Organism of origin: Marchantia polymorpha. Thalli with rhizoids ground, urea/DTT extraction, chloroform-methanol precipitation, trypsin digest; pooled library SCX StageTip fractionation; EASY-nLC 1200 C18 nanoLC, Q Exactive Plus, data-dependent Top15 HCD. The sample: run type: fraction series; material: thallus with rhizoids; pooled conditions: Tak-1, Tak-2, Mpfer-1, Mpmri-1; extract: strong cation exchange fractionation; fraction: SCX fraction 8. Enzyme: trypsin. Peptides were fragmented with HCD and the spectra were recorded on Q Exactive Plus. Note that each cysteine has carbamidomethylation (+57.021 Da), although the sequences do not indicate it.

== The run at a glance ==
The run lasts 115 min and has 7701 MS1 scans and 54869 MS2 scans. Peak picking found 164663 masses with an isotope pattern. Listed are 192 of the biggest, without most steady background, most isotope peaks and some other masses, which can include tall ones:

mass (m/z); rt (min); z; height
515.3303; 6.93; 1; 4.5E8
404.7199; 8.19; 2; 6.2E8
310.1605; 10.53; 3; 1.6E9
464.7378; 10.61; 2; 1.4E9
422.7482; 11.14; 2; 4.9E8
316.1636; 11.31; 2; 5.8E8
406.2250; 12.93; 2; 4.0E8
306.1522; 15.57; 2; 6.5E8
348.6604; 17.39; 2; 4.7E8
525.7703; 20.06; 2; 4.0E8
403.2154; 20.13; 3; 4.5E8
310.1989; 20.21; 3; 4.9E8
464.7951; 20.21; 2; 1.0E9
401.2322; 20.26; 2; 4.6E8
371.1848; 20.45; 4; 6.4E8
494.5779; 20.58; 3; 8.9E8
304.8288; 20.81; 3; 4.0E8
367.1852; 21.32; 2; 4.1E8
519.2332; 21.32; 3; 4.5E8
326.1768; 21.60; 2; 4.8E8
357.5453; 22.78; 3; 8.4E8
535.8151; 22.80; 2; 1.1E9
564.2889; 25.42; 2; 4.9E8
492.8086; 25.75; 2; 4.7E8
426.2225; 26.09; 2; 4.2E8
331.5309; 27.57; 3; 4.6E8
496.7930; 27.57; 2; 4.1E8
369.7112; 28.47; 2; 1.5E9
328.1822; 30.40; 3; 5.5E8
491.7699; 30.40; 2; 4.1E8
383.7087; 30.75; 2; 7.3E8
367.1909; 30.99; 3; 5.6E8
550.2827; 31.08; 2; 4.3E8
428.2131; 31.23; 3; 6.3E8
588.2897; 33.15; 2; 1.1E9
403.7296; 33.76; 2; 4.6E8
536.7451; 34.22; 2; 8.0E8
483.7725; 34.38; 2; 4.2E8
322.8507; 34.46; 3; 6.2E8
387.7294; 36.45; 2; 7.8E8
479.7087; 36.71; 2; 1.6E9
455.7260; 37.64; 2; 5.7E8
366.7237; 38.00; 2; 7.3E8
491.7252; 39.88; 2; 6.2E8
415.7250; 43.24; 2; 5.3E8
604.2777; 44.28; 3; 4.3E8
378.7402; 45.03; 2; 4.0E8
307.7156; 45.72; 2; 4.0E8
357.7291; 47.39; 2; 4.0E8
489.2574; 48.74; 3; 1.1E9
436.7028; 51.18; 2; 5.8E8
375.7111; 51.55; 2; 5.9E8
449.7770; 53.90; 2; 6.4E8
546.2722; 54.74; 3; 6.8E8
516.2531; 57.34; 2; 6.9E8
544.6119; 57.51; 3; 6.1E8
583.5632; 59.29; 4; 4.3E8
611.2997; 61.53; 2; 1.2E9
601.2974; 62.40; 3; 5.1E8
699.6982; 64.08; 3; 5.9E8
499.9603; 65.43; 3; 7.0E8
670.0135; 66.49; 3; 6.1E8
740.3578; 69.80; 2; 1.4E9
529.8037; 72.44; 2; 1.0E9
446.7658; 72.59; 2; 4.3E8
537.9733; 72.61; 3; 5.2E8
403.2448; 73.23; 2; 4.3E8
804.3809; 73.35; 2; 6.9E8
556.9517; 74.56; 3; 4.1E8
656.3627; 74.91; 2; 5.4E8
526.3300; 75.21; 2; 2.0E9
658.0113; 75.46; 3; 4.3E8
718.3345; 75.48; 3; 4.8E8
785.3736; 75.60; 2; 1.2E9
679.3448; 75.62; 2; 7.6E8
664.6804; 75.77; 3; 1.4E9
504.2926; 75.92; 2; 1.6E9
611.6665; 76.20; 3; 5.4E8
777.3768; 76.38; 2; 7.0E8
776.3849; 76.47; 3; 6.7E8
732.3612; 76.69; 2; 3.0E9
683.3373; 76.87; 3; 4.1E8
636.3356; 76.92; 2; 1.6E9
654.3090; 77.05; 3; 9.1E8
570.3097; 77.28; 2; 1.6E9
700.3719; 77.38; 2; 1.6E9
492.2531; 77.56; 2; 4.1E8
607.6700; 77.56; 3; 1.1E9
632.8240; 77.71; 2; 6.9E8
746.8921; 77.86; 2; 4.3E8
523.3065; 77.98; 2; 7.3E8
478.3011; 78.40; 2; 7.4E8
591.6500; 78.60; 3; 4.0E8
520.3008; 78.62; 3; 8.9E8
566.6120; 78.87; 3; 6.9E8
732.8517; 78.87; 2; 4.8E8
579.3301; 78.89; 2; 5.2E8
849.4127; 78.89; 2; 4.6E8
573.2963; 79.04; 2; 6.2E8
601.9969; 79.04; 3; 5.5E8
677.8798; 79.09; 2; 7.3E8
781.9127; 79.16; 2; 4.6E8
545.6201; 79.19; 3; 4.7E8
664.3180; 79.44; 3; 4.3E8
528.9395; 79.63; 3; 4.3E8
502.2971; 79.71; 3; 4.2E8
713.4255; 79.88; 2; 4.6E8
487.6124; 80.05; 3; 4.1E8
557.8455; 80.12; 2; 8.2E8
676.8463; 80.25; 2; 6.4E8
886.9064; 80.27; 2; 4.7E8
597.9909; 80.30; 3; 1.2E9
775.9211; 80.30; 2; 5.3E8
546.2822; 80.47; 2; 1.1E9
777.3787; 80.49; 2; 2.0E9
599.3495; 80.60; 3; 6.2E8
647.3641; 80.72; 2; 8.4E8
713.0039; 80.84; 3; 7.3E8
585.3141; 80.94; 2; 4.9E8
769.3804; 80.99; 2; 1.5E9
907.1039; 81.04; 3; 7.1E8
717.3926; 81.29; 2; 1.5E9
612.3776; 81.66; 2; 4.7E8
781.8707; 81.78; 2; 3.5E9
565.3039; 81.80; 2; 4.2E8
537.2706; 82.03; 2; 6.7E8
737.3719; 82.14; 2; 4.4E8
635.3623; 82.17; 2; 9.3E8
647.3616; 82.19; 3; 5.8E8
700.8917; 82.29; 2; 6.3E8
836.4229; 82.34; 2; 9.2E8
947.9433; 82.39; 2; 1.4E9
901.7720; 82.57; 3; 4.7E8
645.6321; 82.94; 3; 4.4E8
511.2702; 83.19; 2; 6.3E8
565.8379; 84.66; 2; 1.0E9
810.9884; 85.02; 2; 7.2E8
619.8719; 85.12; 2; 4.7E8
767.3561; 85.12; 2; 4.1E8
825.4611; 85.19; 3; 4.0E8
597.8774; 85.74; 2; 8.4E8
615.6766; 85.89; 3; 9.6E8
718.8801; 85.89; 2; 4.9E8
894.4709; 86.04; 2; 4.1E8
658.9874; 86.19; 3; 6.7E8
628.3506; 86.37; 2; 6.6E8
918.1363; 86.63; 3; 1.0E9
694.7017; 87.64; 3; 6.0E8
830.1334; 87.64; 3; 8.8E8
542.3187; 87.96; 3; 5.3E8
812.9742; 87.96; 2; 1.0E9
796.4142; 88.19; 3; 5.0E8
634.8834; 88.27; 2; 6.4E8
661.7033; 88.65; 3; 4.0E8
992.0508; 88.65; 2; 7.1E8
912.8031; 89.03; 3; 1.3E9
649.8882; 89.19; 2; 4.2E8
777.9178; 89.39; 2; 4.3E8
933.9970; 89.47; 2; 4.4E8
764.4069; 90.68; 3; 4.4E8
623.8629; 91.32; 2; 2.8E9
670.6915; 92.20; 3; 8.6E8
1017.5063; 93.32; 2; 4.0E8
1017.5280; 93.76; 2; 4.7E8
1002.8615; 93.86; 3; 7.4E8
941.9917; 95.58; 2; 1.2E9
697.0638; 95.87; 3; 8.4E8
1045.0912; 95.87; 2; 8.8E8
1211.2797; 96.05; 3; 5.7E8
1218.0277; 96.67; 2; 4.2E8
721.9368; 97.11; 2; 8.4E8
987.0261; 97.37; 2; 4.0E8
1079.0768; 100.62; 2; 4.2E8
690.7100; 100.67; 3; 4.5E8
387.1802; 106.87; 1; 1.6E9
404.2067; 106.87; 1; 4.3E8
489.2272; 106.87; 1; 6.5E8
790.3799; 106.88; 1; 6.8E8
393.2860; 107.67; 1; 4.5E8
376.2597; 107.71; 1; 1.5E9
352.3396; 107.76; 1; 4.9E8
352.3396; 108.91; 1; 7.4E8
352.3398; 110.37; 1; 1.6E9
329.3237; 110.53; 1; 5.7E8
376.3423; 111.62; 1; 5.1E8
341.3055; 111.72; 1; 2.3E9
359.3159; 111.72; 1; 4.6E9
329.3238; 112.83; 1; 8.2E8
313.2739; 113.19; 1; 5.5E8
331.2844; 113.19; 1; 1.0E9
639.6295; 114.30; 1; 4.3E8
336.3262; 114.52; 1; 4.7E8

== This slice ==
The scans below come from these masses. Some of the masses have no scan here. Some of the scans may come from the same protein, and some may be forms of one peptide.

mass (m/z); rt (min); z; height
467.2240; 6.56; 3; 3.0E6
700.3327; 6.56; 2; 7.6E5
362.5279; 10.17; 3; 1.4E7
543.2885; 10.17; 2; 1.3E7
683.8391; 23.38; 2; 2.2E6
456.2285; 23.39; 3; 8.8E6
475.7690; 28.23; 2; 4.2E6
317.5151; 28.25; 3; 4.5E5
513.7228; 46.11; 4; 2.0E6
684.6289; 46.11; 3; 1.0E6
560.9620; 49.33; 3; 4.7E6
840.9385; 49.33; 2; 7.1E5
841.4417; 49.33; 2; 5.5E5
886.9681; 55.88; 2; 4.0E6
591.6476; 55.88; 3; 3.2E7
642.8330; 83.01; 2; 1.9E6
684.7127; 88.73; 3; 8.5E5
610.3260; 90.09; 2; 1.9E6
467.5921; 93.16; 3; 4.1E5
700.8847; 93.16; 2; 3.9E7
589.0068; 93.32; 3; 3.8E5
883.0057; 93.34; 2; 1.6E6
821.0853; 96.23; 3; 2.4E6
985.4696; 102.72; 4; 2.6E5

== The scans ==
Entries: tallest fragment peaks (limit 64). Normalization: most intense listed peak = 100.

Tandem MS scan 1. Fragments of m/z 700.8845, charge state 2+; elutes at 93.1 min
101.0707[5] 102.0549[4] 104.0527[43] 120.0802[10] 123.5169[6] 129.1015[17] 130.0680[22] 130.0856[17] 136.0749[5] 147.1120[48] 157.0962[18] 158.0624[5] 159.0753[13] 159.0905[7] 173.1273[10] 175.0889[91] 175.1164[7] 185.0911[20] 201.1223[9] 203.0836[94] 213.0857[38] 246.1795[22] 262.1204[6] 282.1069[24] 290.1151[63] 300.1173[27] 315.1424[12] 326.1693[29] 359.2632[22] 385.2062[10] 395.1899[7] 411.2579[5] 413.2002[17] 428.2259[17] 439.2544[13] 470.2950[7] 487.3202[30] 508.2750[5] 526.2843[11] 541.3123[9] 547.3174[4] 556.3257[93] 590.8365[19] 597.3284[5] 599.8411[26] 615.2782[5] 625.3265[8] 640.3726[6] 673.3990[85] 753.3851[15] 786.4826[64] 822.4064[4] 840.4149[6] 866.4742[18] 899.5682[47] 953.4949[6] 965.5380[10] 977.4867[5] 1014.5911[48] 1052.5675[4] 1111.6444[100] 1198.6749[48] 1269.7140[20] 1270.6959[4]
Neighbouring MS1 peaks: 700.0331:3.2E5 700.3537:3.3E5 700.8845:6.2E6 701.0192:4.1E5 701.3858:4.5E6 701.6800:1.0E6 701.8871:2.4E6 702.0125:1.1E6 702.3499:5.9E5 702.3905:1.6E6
ID: MASPDLLWQLVK (0.99)
Marked peaks: 101.0707 [Imm-Q], 104.0527 [Imm-M], 129.1015 [y(1)-H2O], 130.0856 [y(1)-NH3], 147.1120 [y(1)], 157.0962 [int SP-CO], 159.0753 [int AS], 159.0905 [Imm-W], 175.0889 [a(2)], 185.0911 [int SP], 203.0836 [b(2)], 213.0857 [int PD], 246.1795 [y(2)], 262.1204 [a(3)], 282.1069 [int SPD-H2O], 290.1151 [b(3)], 300.1173 [int SPD], 315.1424 [int WQ], 326.1693 [int PDL], 359.2632 [y(3)], 413.2002 [int SPDL], 428.2259 [int LWQ], 439.2544 [int PDLL], 470.2950 [y(4)-NH3], 487.3202 [y(4)], 541.3123 [int LLWQ], 547.3174 [y(9)-H2O^2], 556.3257 [y(9)^2], 590.8365 [y(10)-H2O^2], 599.8411 [y(10)^2], 615.2782 [b(6)], 625.3265 [int PDLLW], 673.3990 [y(5)], 753.3851 [int PDLLWQ], 786.4826 [y(6)], 899.5682 [y(7)], 1014.5911 [y(8)], 1111.6444 [y(9)], 1198.6749 [y(10)], 1269.7140 [y(11)]

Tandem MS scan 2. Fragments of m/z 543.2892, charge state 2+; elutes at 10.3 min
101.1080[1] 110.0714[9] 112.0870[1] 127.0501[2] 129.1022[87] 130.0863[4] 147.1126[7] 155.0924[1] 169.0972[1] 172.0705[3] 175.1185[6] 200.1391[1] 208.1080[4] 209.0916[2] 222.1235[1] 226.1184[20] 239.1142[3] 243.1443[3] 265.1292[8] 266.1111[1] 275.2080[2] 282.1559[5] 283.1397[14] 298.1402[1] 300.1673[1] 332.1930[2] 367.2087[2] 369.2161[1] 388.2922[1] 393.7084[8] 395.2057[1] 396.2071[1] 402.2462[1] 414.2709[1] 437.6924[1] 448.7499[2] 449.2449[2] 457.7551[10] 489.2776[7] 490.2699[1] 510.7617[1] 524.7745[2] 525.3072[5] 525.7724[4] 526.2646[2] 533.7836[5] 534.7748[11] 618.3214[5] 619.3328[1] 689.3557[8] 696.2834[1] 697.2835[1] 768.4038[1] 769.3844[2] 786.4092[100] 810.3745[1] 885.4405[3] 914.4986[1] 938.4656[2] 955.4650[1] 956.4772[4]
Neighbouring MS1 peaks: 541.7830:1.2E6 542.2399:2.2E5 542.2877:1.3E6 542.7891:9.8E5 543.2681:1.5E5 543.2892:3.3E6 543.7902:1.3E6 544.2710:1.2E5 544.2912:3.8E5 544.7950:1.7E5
ID: GNKPAESINR (0.99)
Marked peaks: 101.1080 [Imm-K], 112.0870 [Imm-R-NH3], 169.0972 [int PA], 172.0705 [b(2)], 175.1185 [y(1)], 226.1184 [b(5)-NH3^2], 243.1443 [int NK], 282.1559 [b(3)-H2O], 283.1397 [b(3)-NH3], 298.1402 [int PAE], 300.1673 [b(3)], 393.7084 [y(7)^2], 402.2462 [y(3)], 448.7499 [y(8)-H2O^2], 449.2449 [y(8)-NH3^2], 457.7551 [y(8)^2], 489.2776 [y(4)], 534.7748 [prec-NH3^2], 618.3214 [y(5)], 689.3557 [y(6)], 768.4038 [y(7)-H2O], 769.3844 [y(7)-NH3], 786.4092 [y(7)], 914.4986 [y(8)]

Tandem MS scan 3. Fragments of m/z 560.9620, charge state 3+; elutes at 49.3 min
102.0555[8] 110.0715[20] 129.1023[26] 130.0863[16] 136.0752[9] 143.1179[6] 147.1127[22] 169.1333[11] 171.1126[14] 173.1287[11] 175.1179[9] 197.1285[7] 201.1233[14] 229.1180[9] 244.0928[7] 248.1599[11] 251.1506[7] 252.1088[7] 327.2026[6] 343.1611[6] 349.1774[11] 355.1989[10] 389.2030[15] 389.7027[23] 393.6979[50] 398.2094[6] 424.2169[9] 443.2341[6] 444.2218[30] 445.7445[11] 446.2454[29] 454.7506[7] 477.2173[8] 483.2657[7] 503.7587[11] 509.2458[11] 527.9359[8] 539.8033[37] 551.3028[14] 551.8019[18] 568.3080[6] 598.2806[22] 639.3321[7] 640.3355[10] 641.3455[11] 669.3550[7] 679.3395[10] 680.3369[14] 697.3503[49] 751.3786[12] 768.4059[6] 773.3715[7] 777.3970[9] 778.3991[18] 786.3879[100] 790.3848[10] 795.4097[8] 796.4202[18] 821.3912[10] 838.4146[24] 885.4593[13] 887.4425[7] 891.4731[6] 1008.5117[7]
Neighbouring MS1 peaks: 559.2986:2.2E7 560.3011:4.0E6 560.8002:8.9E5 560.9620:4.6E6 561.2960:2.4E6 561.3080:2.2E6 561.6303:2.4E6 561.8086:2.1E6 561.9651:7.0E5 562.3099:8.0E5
ID: VPTGVNEVVPQHNYK (0.98)
Marked peaks: 102.0555 [Imm-E], 110.0715 [Imm-H], 129.1023 [y(1)-H2O], 130.0863 [y(1)-NH3], 136.0752 [Imm-Y], 147.1127 [y(1)], 169.1333 [a(2)], 197.1285 [b(2)], 201.1233 [int EV-CO], 229.1180 [int EV], 244.0928 [int NE], 252.1088 [int HN], 327.2026 [a(4)], 343.1611 [int VNE], 355.1989 [b(4)], 393.6979 [y(6)^2], 424.2169 [y(3)], 443.2341 [y(7)^2], 477.2173 [int PQHN], 527.9359 [y(14)^3], 568.3080 [b(6)], 598.2806 [int PTGVNE], 669.3550 [a(7)], 679.3395 [b(7)-H2O], 697.3503 [b(7)], 786.3879 [y(6)], 796.4202 [b(8)], 885.4593 [y(7)]

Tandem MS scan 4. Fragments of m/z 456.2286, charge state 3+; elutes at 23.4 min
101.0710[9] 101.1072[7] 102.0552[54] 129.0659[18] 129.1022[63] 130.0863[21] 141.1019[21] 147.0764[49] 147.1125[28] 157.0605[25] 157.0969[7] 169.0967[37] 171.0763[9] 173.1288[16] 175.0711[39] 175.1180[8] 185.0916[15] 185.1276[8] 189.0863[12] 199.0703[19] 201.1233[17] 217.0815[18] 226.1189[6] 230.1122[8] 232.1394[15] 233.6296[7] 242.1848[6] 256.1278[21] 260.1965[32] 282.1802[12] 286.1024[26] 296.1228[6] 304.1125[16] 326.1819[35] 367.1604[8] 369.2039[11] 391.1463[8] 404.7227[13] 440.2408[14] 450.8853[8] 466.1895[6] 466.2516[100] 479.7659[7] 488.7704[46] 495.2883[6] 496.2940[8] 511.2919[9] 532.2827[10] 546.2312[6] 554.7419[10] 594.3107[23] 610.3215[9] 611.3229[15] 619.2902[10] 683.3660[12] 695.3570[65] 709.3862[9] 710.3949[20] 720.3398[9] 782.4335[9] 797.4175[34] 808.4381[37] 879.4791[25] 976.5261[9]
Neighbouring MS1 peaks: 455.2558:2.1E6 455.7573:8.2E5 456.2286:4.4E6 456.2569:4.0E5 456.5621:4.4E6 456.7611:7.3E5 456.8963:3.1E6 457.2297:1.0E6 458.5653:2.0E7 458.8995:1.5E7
ID: SSESPALTQPHGR (0.99)
Marked peaks: 101.0710 [Imm-Q], 102.0552 [Imm-E], 141.1019 [int PA-CO], 147.0764 [a(2)], 157.0605 [b(2)-H2O], 157.0969 [int SP-CO], 169.0967 [int PA], 175.0711 [b(2)], 175.1180 [y(1)], 185.0916 [int SP], 185.1276 [int AL], 189.0863 [int SE-CO], 199.0703 [int SE-H2O], 217.0815 [int SE], 226.1189 [int QP], 230.1122 [int TQ], 232.1394 [y(2)], 233.6296 [y(4)^2], 256.1278 [int SPA], 282.1802 [int PAL], 286.1024 [b(3)-H2O], 304.1125 [b(3)], 369.2039 [y(3)], 391.1463 [b(4)], 404.7227 [y(7)^2], 440.2408 [y(8)^2], 466.2516 [y(4)], 479.7659 [y(9)-H2O^2], 488.7704 [y(9)^2], 532.2827 [y(10)^2], 594.3107 [y(5)], 695.3570 [y(6)], 808.4381 [y(7)], 879.4791 [y(8)], 976.5261 [y(9)]

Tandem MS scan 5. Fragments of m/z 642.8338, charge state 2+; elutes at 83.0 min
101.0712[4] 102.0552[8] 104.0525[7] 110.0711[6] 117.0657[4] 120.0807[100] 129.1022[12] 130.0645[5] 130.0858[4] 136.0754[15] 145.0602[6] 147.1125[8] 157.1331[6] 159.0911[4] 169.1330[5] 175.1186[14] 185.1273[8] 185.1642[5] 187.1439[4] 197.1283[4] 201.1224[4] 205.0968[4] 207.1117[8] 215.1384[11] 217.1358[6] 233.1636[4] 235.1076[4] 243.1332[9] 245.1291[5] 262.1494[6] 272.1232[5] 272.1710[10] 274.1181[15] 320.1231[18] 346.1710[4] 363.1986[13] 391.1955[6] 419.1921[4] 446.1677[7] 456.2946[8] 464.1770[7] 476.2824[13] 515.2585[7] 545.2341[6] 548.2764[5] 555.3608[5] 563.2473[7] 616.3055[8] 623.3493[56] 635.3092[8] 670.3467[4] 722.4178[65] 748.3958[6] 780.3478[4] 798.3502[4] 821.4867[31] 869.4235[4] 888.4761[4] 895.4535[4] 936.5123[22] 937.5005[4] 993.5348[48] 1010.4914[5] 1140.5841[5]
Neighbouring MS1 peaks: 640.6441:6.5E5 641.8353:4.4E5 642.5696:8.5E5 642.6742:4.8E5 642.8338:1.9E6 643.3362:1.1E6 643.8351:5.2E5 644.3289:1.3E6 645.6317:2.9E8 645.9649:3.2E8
ID: GSFGDVVFLTSR (0.99)
Marked peaks: 117.0657 [a(2)], 120.0807 [Imm-F], 145.0602 [b(2)], 175.1186 [y(1)], 187.1439 [int LT-CO], 197.1283 [int LT-H2O], 205.0968 [int FG], 207.1117 [int SF-CO], 215.1384 [int LT], 235.1076 [int SF], 262.1494 [y(2)], 272.1232 [int GDV], 274.1181 [b(3)-H2O], 320.1231 [int FGD], 346.1710 [y(3)-NH3], 363.1986 [y(3)], 419.1921 [int FGDV], 446.1677 [b(5)-H2O], 464.1770 [b(5)], 476.2824 [y(4)], 545.2341 [b(6)-H2O], 563.2473 [b(6)], 623.3493 [y(5)], 722.4178 [y(6)], 821.4867 [y(7)], 936.5123 [y(8)], 993.5348 [y(9)]

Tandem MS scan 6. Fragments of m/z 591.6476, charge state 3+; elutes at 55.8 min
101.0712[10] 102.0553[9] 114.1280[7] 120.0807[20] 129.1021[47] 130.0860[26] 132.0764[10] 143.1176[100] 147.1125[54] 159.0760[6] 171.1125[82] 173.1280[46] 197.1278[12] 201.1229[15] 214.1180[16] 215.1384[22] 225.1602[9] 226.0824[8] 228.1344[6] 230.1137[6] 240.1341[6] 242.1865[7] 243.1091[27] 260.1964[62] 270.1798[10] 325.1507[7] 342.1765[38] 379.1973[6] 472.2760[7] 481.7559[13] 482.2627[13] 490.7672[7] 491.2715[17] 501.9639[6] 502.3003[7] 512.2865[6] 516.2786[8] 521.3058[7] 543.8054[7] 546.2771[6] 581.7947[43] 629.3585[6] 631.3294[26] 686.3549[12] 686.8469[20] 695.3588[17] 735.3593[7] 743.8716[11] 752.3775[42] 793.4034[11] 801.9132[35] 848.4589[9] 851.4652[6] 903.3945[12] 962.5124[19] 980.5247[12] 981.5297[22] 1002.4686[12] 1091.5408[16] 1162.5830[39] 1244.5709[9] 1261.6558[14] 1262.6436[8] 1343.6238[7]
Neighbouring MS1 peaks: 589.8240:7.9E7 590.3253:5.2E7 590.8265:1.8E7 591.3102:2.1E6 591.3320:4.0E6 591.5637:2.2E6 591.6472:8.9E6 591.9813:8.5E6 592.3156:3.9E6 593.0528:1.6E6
ID: AVVNQVAENGYRPDLK (0.99)
Marked peaks: 101.0712 [Imm-Q], 102.0553 [Imm-E], 129.1021 [y(1)-H2O], 130.0860 [y(1)-NH3], 143.1176 [a(2)], 147.1125 [y(1)], 171.1125 [b(2)], 214.1180 [int VN], 228.1344 [int QV], 242.1865 [a(3)], 243.1091 [int NQ], 260.1964 [y(2)], 270.1798 [b(3)], 342.1765 [int VNQ], 472.2760 [y(4)], 481.7559 [y(8)^2], 512.2865 [b(5)], 546.2771 [y(9)^2], 581.7947 [y(10)^2], 631.3294 [y(11)^2], 686.3549 [y(12)-H2O^2], 686.8469 [y(12)-NH3^2], 695.3588 [y(12)^2], 743.8716 [y(13)-NH3^2], 752.3775 [y(13)^2], 793.4034 [y(14)-NH3^2], 801.9132 [y(14)^2], 848.4589 [y(7)], 962.5124 [y(8)], 1091.5408 [y(9)], 1162.5830 [y(10)], 1261.6558 [y(11)]

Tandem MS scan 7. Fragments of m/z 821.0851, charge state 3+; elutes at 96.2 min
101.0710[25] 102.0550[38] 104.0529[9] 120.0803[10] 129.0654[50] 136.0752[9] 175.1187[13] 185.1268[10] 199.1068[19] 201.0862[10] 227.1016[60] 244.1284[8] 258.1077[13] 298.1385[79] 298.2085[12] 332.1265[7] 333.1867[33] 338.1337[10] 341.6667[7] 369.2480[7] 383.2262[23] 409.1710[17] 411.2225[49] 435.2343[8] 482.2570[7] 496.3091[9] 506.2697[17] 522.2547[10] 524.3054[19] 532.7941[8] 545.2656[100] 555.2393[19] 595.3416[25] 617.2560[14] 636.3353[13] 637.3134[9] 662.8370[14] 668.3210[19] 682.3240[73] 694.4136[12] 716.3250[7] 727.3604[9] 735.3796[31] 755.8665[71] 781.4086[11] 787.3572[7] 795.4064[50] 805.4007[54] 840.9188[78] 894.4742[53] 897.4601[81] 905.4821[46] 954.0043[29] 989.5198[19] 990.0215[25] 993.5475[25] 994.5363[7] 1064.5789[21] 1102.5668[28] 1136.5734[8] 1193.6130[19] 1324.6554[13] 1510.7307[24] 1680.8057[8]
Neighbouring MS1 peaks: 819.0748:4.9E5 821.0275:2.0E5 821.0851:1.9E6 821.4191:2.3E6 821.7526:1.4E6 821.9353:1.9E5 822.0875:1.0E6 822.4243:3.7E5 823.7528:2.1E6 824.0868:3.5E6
ID: GAEPEAILAVGEMEAVVLHPDGTR (0.99)
Marked peaks: 101.0710 [a(2)], 102.0550 [Imm-E], 104.0529 [Imm-M], 129.0654 [b(2)], 175.1187 [y(1)], 185.1268 [int AI], 199.1068 [int EP-CO], 201.0862 [int AE], 227.1016 [int EP], 258.1077 [b(3)], 298.1385 [int AEP], 332.1265 [int MEA], 333.1867 [y(3)], 341.6667 [y(6)^2], 369.2480 [int AILA], 411.2225 [int PEAI], 524.3054 [int PEAIL], 532.7941 [y(10)^2], 545.2656 [y(5)], 555.2393 [b(6)], 595.3416 [int PEAILA], 662.8370 [y(12)^2], 668.3210 [b(7)], 682.3240 [y(6)], 727.3604 [y(13)^2], 735.3796 [y(21)^3], 755.8665 [y(14)^2], 781.4086 [b(8)], 795.4064 [y(7)], 805.4007 [y(15)^2], 840.9188 [y(16)^2], 894.4742 [y(8)], 897.4601 [y(17)^2], 954.0043 [y(18)^2], 989.5198 [y(19)^2], 990.0215 [y(19)^2 iso1], 993.5475 [y(9)], 1064.5789 [y(10)], 1102.5668 [y(21)^2], 1193.6130 [y(11)], 1324.6554 [y(12)], 1510.7307 [y(14)]

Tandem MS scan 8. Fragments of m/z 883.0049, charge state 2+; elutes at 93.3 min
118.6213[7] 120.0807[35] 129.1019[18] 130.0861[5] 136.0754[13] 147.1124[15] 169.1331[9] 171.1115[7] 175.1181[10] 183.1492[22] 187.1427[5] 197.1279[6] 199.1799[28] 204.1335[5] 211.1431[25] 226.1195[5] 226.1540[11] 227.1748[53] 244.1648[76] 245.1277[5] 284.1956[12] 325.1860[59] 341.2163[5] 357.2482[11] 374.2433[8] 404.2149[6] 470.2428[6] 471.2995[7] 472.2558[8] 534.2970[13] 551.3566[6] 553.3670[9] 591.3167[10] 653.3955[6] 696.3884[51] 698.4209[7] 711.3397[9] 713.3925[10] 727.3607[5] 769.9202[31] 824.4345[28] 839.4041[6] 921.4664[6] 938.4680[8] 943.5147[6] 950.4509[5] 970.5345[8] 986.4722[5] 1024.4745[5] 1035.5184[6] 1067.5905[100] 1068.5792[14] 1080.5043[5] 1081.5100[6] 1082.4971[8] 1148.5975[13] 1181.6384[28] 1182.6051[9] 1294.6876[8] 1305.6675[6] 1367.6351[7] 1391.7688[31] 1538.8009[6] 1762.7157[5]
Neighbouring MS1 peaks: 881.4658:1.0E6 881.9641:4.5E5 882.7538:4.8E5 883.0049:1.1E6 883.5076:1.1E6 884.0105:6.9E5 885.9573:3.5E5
ID: ILFPLNPGSICPVIPK (0.99)
Marked peaks: 120.0807 [Imm-F], 129.1019 [y(1)-H2O], 130.0861 [y(1)-NH3], 147.1124 [y(1)], 169.1331 [int PV-CO], 183.1492 [int PL-CO], 197.1279 [int PV], 199.1799 [a(2)], 211.1431 [int PL], 226.1540 [y(2)-H2O], 227.1748 [b(2)], 244.1648 [y(2)], 245.1277 [int FP], 325.1860 [int PLN], 357.2482 [y(3)], 374.2433 [b(3)], 470.2428 [int ICPV], 471.2995 [b(4)], 472.2558 [int FPLN], 534.2970 [y(10)^2], 553.3670 [y(5)], 591.3167 [y(11)^2], 696.3884 [y(13)^2], 698.4209 [b(6)], 713.3925 [y(6)], 769.9202 [y(14)^2], 970.5345 [y(9)], 1067.5905 [y(10)], 1181.6384 [y(11)], 1391.7688 [y(13)]

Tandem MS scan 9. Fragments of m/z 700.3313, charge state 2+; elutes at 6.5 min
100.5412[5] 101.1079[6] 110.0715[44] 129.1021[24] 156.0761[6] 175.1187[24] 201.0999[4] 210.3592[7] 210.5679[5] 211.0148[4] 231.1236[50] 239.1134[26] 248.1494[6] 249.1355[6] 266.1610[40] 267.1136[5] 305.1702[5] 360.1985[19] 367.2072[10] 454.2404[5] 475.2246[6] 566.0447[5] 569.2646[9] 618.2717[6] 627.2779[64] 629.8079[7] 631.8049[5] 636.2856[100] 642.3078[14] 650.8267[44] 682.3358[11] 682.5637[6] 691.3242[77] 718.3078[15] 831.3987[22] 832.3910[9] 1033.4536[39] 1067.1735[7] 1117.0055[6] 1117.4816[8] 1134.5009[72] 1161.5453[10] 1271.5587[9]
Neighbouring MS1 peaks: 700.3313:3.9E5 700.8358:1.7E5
ID: KHTSDLGGEDNAR (0.99)
Marked peaks: 101.1079 [a(1)], 110.0715 [Imm-H], 175.1187 [y(1)], 239.1134 [int HT], 248.1494 [b(2)-H2O], 249.1355 [b(2)-NH3], 266.1610 [b(2)], 360.1985 [y(3)], 367.2072 [b(3)], 454.2404 [b(4)], 475.2246 [y(4)], 569.2646 [b(5)], 627.2779 [y(12)-H2O^2], 636.2856 [y(12)^2], 691.3242 [prec-H2O^2], 718.3078 [y(7)], 831.3987 [y(8)], 1033.4536 [y(10)], 1117.4816 [y(11)-NH3], 1134.5009 [y(11)], 1271.5587 [y(12)]

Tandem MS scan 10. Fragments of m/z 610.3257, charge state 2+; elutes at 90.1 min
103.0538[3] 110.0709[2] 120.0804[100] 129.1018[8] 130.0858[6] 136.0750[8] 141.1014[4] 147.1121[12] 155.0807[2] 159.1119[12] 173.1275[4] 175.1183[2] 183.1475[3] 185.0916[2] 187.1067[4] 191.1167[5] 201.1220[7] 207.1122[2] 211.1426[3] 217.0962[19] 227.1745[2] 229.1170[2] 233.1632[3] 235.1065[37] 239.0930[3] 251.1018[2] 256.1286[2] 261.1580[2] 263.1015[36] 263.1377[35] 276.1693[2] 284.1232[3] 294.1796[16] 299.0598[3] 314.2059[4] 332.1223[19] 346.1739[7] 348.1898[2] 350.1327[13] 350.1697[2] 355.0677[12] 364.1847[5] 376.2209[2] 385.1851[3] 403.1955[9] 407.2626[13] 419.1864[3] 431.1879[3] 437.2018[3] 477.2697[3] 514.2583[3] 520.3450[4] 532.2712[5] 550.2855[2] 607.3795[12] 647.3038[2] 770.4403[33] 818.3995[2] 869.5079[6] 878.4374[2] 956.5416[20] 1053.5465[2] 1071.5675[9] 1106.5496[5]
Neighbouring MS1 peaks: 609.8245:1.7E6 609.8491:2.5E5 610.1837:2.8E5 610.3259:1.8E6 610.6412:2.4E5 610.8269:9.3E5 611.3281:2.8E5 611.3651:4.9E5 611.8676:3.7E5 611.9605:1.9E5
ID: FDSVYSILFK via the M+1 peak (0.99)
Marked peaks: 120.0804 [Imm-F], 129.1018 [y(1)-H2O], 130.0858 [y(1)-NH3], 136.0750 [Imm-Y], 147.1121 [y(1)], 159.1119 [int SV-CO], 173.1275 [int SI-CO], 187.1067 [int SV], 201.1220 [int SI], 227.1745 [int IL], 233.1632 [int LF-CO], 235.1065 [a(2)], 251.1018 [int YS], 261.1580 [int LF], 263.1015 [b(2)], 263.1377 [int VY], 276.1693 [y(2)-H2O], 294.1796 [y(2)], 314.2059 [int SIL], 332.1223 [b(3)-H2O], 346.1739 [int YSI-H2O], 350.1327 [b(3)], 350.1697 [int SVY], 364.1847 [int YSI], 407.2626 [y(3)], 431.1879 [b(4)-H2O], 437.2018 [int SVYS], 477.2697 [int YSIL], 520.3450 [y(4)], 607.3795 [y(5)], 770.4403 [y(6)], 869.5079 [y(7)], 956.5416 [y(8)], 1053.5465 [y(9)-H2O], 1071.5675 [y(9)]

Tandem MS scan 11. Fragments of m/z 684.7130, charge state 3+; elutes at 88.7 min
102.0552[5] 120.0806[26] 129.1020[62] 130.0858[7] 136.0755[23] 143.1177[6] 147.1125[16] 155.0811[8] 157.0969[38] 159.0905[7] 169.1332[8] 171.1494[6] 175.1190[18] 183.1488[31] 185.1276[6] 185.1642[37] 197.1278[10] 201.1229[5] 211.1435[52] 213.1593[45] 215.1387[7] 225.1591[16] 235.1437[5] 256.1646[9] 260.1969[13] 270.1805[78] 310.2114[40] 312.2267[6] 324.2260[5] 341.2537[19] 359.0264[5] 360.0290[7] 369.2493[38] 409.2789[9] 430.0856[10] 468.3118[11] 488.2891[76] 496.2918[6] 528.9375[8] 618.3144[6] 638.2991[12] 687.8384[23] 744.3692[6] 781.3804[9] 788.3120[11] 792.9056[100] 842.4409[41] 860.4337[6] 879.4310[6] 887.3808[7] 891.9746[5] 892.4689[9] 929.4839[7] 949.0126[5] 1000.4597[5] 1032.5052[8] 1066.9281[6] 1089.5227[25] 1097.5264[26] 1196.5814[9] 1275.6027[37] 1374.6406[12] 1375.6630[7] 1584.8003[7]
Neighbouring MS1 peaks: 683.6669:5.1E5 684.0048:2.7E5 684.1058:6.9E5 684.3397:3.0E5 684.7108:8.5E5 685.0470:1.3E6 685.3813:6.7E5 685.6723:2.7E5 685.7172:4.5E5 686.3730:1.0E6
ID: GVLVVPIVWGGDKEDPMLK (0.99)
Marked peaks: 102.0552 [Imm-E], 129.1020 [a(2)], 130.0858 [y(1)-NH3], 147.1125 [y(1)], 157.0969 [b(2)], 159.0905 [Imm-W], 169.1332 [int VP-CO], 183.1488 [int PI-CO], 185.1642 [int VL-CO], 197.1278 [int VP], 211.1435 [int PI], 213.1593 [int VL], 260.1969 [y(2)], 270.1805 [b(3)], 310.2114 [int VPI], 312.2267 [int VLV], 341.2537 [a(4)], 369.2493 [b(4)], 409.2789 [int LVVP], 488.2891 [y(4)], 496.2918 [int PIVW], 638.2991 [y(11)^2], 687.8384 [y(12)^2], 792.9056 [y(14)^2], 842.4409 [y(15)^2], 891.9746 [y(16)^2], 892.4689 [y(16)^2 iso1], 1032.5052 [y(9)], 1089.5227 [y(10)], 1275.6027 [y(11)], 1584.8003 [y(14)]

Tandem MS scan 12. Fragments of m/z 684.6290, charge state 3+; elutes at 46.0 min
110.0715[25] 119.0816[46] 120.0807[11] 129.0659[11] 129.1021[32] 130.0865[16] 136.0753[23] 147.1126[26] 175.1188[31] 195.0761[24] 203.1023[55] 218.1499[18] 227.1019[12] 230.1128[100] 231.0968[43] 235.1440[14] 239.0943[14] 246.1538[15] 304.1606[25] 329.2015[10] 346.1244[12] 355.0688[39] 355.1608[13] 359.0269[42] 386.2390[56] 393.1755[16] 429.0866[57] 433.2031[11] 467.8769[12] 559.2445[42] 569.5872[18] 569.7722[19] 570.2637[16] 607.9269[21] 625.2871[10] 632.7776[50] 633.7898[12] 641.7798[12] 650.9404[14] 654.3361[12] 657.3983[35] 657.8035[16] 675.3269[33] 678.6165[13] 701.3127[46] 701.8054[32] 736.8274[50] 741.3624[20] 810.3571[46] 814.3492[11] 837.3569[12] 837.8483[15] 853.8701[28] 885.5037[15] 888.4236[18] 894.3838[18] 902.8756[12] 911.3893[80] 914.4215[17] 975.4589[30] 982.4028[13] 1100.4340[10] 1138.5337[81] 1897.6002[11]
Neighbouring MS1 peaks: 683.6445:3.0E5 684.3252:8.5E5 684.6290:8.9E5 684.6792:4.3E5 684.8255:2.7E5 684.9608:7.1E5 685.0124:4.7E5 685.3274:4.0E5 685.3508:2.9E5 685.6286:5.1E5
ID: TEDSFAHFPSNRDDEER (0.99)
Marked peaks: 110.0715 [Imm-H], 120.0807 [Imm-F], 175.1188 [y(1)], 203.1023 [a(2)], 231.0968 [b(2)], 304.1606 [y(2)], 346.1244 [b(3)], 433.2031 [y(3)], 559.2445 [y(9)^2], 569.5872 [y(14)^3], 570.2637 [int PSNRD], 607.9269 [y(15)^3], 632.7776 [y(10)^2], 650.9404 [y(16)^3], 678.6165 [prec-H2O^3], 701.3127 [y(11)^2], 736.8274 [y(12)^2], 810.3571 [y(13)^2], 853.8701 [y(14)^2], 902.8756 [y(15)-NH3^2], 911.3893 [y(15)^2]

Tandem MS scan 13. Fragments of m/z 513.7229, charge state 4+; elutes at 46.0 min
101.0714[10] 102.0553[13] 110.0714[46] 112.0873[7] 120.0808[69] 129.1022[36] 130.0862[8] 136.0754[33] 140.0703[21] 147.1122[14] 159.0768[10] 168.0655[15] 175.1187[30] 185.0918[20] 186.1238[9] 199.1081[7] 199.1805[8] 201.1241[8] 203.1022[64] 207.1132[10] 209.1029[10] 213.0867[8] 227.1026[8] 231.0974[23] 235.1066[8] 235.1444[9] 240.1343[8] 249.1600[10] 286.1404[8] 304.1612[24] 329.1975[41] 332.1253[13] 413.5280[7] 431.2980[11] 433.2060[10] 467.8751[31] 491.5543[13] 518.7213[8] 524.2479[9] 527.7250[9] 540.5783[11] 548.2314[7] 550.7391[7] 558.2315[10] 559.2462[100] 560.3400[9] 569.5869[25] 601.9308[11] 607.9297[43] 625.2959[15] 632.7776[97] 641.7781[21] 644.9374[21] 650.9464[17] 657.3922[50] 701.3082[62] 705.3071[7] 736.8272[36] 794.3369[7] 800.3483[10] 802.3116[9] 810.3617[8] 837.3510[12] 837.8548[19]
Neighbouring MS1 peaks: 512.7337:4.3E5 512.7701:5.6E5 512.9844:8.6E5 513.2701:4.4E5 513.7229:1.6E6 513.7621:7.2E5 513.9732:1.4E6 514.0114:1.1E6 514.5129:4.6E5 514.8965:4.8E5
Same neutral mass as scan 12, at another charge and at about the same time. The peaks in common include that scan's y(9)^2, y(10)^2, y(11)^2, y(12)^2, y(13)^2, y(14)^3, y(15)^3 and y(16)^3.
ID: TEDSFAHFPSNRDDEER (0.99)
Marked peaks: 102.0553 [Imm-E], 110.0714 [Imm-H], 112.0873 [Imm-R-NH3], 120.0808 [Imm-F], 175.1187 [y(1)], 185.0918 [int PS], 203.1022 [a(2)], 207.1132 [int SF-CO], 209.1029 [int AH], 213.0867 [b(2)-H2O], 231.0974 [b(2)], 235.1066 [int SF], 304.1612 [y(2)], 433.2060 [y(3)], 467.8751 [y(11)^3], 491.5543 [y(12)^3], 540.5783 [y(13)^3], 548.2314 [y(4)], 559.2462 [y(9)^2], 569.5869 [y(14)^3], 607.9297 [y(15)^3], 632.7776 [y(10)^2], 650.9464 [y(16)^3], 701.3082 [y(11)^2], 736.8272 [y(12)^2], 810.3617 [y(13)^2]

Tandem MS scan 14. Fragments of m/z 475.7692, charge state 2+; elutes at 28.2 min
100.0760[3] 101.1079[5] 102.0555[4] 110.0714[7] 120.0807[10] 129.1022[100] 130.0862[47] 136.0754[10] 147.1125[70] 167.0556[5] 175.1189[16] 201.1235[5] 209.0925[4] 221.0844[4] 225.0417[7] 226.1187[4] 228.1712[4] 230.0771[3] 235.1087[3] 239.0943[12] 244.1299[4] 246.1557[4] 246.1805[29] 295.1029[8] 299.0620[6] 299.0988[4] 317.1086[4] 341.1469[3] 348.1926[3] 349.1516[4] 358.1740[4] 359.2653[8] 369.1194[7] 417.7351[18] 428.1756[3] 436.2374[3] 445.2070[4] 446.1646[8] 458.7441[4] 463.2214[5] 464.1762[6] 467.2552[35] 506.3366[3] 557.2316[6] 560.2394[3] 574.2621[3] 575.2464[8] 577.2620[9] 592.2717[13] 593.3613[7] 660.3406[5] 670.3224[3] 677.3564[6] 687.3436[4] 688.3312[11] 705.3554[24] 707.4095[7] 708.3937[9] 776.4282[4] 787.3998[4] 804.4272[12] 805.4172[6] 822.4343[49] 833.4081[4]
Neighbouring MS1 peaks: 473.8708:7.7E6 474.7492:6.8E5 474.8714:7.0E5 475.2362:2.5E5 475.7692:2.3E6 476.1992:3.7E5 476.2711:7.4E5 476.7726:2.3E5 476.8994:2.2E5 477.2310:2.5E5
ID: KN(+0.98)NSFLVK (0.90); KNN(+0.98)SFLVK (0.10)
Marked peaks for the first candidate: 101.1079 [a(1)], 120.0807 [Imm-F], 129.1022 [y(1)-H2O], 130.0862 [y(1)-NH3], 147.1125 [y(1)], 226.1187 [b(2)-H2O], 228.1712 [y(2)-H2O], 230.0771 [int N(+0.98)N], 235.1087 [int SF], 244.1299 [b(2)], 246.1805 [y(2)], 299.0988 [int N(+0.98)NS-H2O], 317.1086 [int N(+0.98)NS], 341.1469 [b(3)-NH3], 348.1926 [int SFL], 349.1516 [int NSF], 358.1740 [b(3)], 359.2653 [y(3)], 428.1756 [b(4)-NH3], 445.2070 [b(4)], 464.1762 [int N(+0.98)NSF], 467.2552 [prec-NH3^2], 506.3366 [y(4)], 574.2621 [b(5)-H2O], 575.2464 [b(5)-NH3], 592.2717 [b(5)], 593.3613 [y(5)], 687.3436 [b(6)-H2O], 688.3312 [b(6)-NH3], 705.3554 [b(6)], 707.4095 [y(6)], 776.4282 [a(7)], 787.3998 [b(7)-NH3], 804.4272 [b(7)], 805.4172 [y(7)-NH3], 822.4343 [y(7)]

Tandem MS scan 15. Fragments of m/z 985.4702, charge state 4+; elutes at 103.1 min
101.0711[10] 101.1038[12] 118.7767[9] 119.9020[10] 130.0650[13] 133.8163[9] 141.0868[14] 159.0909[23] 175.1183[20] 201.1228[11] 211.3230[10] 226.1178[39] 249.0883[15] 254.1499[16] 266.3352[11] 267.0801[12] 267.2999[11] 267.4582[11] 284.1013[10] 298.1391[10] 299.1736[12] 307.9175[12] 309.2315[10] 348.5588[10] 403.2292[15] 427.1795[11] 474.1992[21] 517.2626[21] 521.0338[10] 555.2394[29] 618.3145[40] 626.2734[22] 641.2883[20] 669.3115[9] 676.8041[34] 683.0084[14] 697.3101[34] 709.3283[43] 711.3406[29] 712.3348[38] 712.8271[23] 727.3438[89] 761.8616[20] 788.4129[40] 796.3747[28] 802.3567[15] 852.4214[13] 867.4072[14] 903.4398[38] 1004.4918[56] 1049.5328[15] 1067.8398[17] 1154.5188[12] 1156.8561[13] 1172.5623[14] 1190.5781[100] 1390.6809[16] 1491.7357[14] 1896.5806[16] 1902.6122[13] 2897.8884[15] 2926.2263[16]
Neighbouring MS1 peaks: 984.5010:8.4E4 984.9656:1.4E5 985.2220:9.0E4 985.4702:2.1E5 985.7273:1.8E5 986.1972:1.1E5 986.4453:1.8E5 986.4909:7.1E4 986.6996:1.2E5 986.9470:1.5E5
ID: unknown

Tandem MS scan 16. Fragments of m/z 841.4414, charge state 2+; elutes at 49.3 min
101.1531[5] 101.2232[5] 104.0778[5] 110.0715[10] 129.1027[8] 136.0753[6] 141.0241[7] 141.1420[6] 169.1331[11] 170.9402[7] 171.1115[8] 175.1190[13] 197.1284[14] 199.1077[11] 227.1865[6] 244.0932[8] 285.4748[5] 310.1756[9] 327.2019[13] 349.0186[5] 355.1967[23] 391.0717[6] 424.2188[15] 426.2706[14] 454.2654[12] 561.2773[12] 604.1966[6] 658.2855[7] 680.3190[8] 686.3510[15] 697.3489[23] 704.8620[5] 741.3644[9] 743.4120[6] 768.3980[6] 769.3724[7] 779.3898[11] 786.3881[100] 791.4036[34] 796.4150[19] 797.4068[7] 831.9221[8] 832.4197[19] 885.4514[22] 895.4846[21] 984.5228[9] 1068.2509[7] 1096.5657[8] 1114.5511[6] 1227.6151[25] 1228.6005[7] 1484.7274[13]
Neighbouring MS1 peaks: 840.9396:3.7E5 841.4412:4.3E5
ID: VPTGVNEVVPQHNYK via the M+1 peak (0.99)
Marked peaks: 110.0715 [Imm-H], 129.1027 [y(1)-H2O], 136.0753 [Imm-Y], 169.1331 [a(2)], 171.1115 [int PT-CO], 197.1284 [b(2)], 199.1077 [int PT], 244.0932 [int NE], 310.1756 [y(2)], 327.2019 [a(4)], 355.1967 [b(4)], 424.2188 [y(3)], 426.2706 [a(5)], 454.2654 [b(5)], 561.2773 [y(4)], 680.3190 [b(7)-NH3], 686.3510 [b(13)^2], 697.3489 [b(7)], 779.3898 [b(8)-NH3], 786.3881 [y(6)], 791.4036 [y(14)^2], 796.4150 [b(8)], 832.4197 [prec-NH3^2], 885.4514 [y(7)], 895.4846 [b(9)], 984.5228 [y(8)], 1227.6151 [y(10)]

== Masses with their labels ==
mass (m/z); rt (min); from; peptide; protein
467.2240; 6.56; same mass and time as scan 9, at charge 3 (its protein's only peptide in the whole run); KHTSDLGGEDNAR; tRNA (guanine-N(7)-)-methyltransferase non-catalytic subunit (A0A176WB24) (rests on one peptide)
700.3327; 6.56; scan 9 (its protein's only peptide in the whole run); KHTSDLGGEDNAR; tRNA (guanine-N(7)-)-methyltransferase non-catalytic subunit (A0A176WB24) (rests on one peptide)
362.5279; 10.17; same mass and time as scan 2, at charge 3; GNKPAESINR; Ribosomal eL28/Mak16 domain-containing protein (A0AAF6AUP7)
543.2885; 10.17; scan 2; GNKPAESINR; Ribosomal eL28/Mak16 domain-containing protein (A0AAF6AUP7)
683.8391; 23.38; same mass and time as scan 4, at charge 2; SSESPALTQPHGR; GST C-terminal domain-containing protein (A0A176VKD6)
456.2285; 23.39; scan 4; SSESPALTQPHGR; GST C-terminal domain-containing protein (A0A176VKD6)
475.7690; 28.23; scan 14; KN(+0.98)NSFLVK (site uncertain); Ribosomal eL28/Mak16 domain-containing protein (A0AAF6AUP7)
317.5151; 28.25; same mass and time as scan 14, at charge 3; KN(+0.98)NSFLVK (site uncertain); Ribosomal eL28/Mak16 domain-containing protein (A0AAF6AUP7)
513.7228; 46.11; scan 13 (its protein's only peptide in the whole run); TEDSFAHFPSNRDDEER; Serine aminopeptidase S33 domain-containing protein (A0AAF6BQB5) (rests on one peptide)
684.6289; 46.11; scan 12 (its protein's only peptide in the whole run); TEDSFAHFPSNRDDEER; Serine aminopeptidase S33 domain-containing protein (A0AAF6BQB5) (rests on one peptide)
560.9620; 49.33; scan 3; VPTGVNEVVPQHNYK; FG-GAP repeat-containing protein (A0A176VZM5)
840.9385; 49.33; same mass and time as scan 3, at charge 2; VPTGVNEVVPQHNYK; FG-GAP repeat-containing protein (A0A176VZM5)
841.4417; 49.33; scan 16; VPTGVNEVVPQHNYK via the M+1 peak; FG-GAP repeat-containing protein (A0A176VZM5)
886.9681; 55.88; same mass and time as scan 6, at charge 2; AVVNQVAENGYRPDLK; Ribosomal eL28/Mak16 domain-containing protein (A0AAF6AUP7)
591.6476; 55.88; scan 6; AVVNQVAENGYRPDLK; Ribosomal eL28/Mak16 domain-containing protein (A0AAF6AUP7)
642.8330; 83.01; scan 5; GSFGDVVFLTSR; FG-GAP repeat-containing protein (A0A176VZM5)
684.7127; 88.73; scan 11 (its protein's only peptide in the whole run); GVLVVPIVWGGDKEDPMLK; Uncharacterized protein (A0A176VBK4) (rests on one peptide)
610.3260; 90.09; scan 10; FDSVYSILFK via the M+1 peak; GST C-terminal domain-containing protein (A0A176VKD6)
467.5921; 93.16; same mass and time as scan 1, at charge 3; MASPDLLWQLVK; Ribosomal eL28/Mak16 domain-containing protein (A0AAF6AUP7)
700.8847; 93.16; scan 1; MASPDLLWQLVK; Ribosomal eL28/Mak16 domain-containing protein (A0AAF6AUP7)
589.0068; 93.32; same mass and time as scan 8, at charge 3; ILFPLNPGSICPVIPK; GST C-terminal domain-containing protein (A0A176VKD6)
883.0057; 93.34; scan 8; ILFPLNPGSICPVIPK; GST C-terminal domain-containing protein (A0A176VKD6)
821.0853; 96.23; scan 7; GAEPEAILAVGEMEAVVLHPDGTR; FG-GAP repeat-containing protein (A0A176VZM5)
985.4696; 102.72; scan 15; unassigned; -

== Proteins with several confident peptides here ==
- Scans 1, 2, 6 and 14: 4 peptides of Ribosomal eL28/Mak16 domain-containing protein (Mp_1g26940, A0AAF6AUP7). These scans cover residues 4-23, 79-88 and 101-116 of its 149 residues.
- Scans 3, 5, 7 and 16: 3 peptides of FG-GAP repeat-containing protein (AXG93_3786s1190, A0A176VZM5). These scans cover residues 267-281, 533-544 and 598-621 of its 702 residues.
- Scans 4, 8 and 10: 3 peptides of GST C-terminal domain-containing protein (AXG93_1748s1060, A0A176VKD6). These scans cover residues 332-341 and 382-410 of its 422 residues.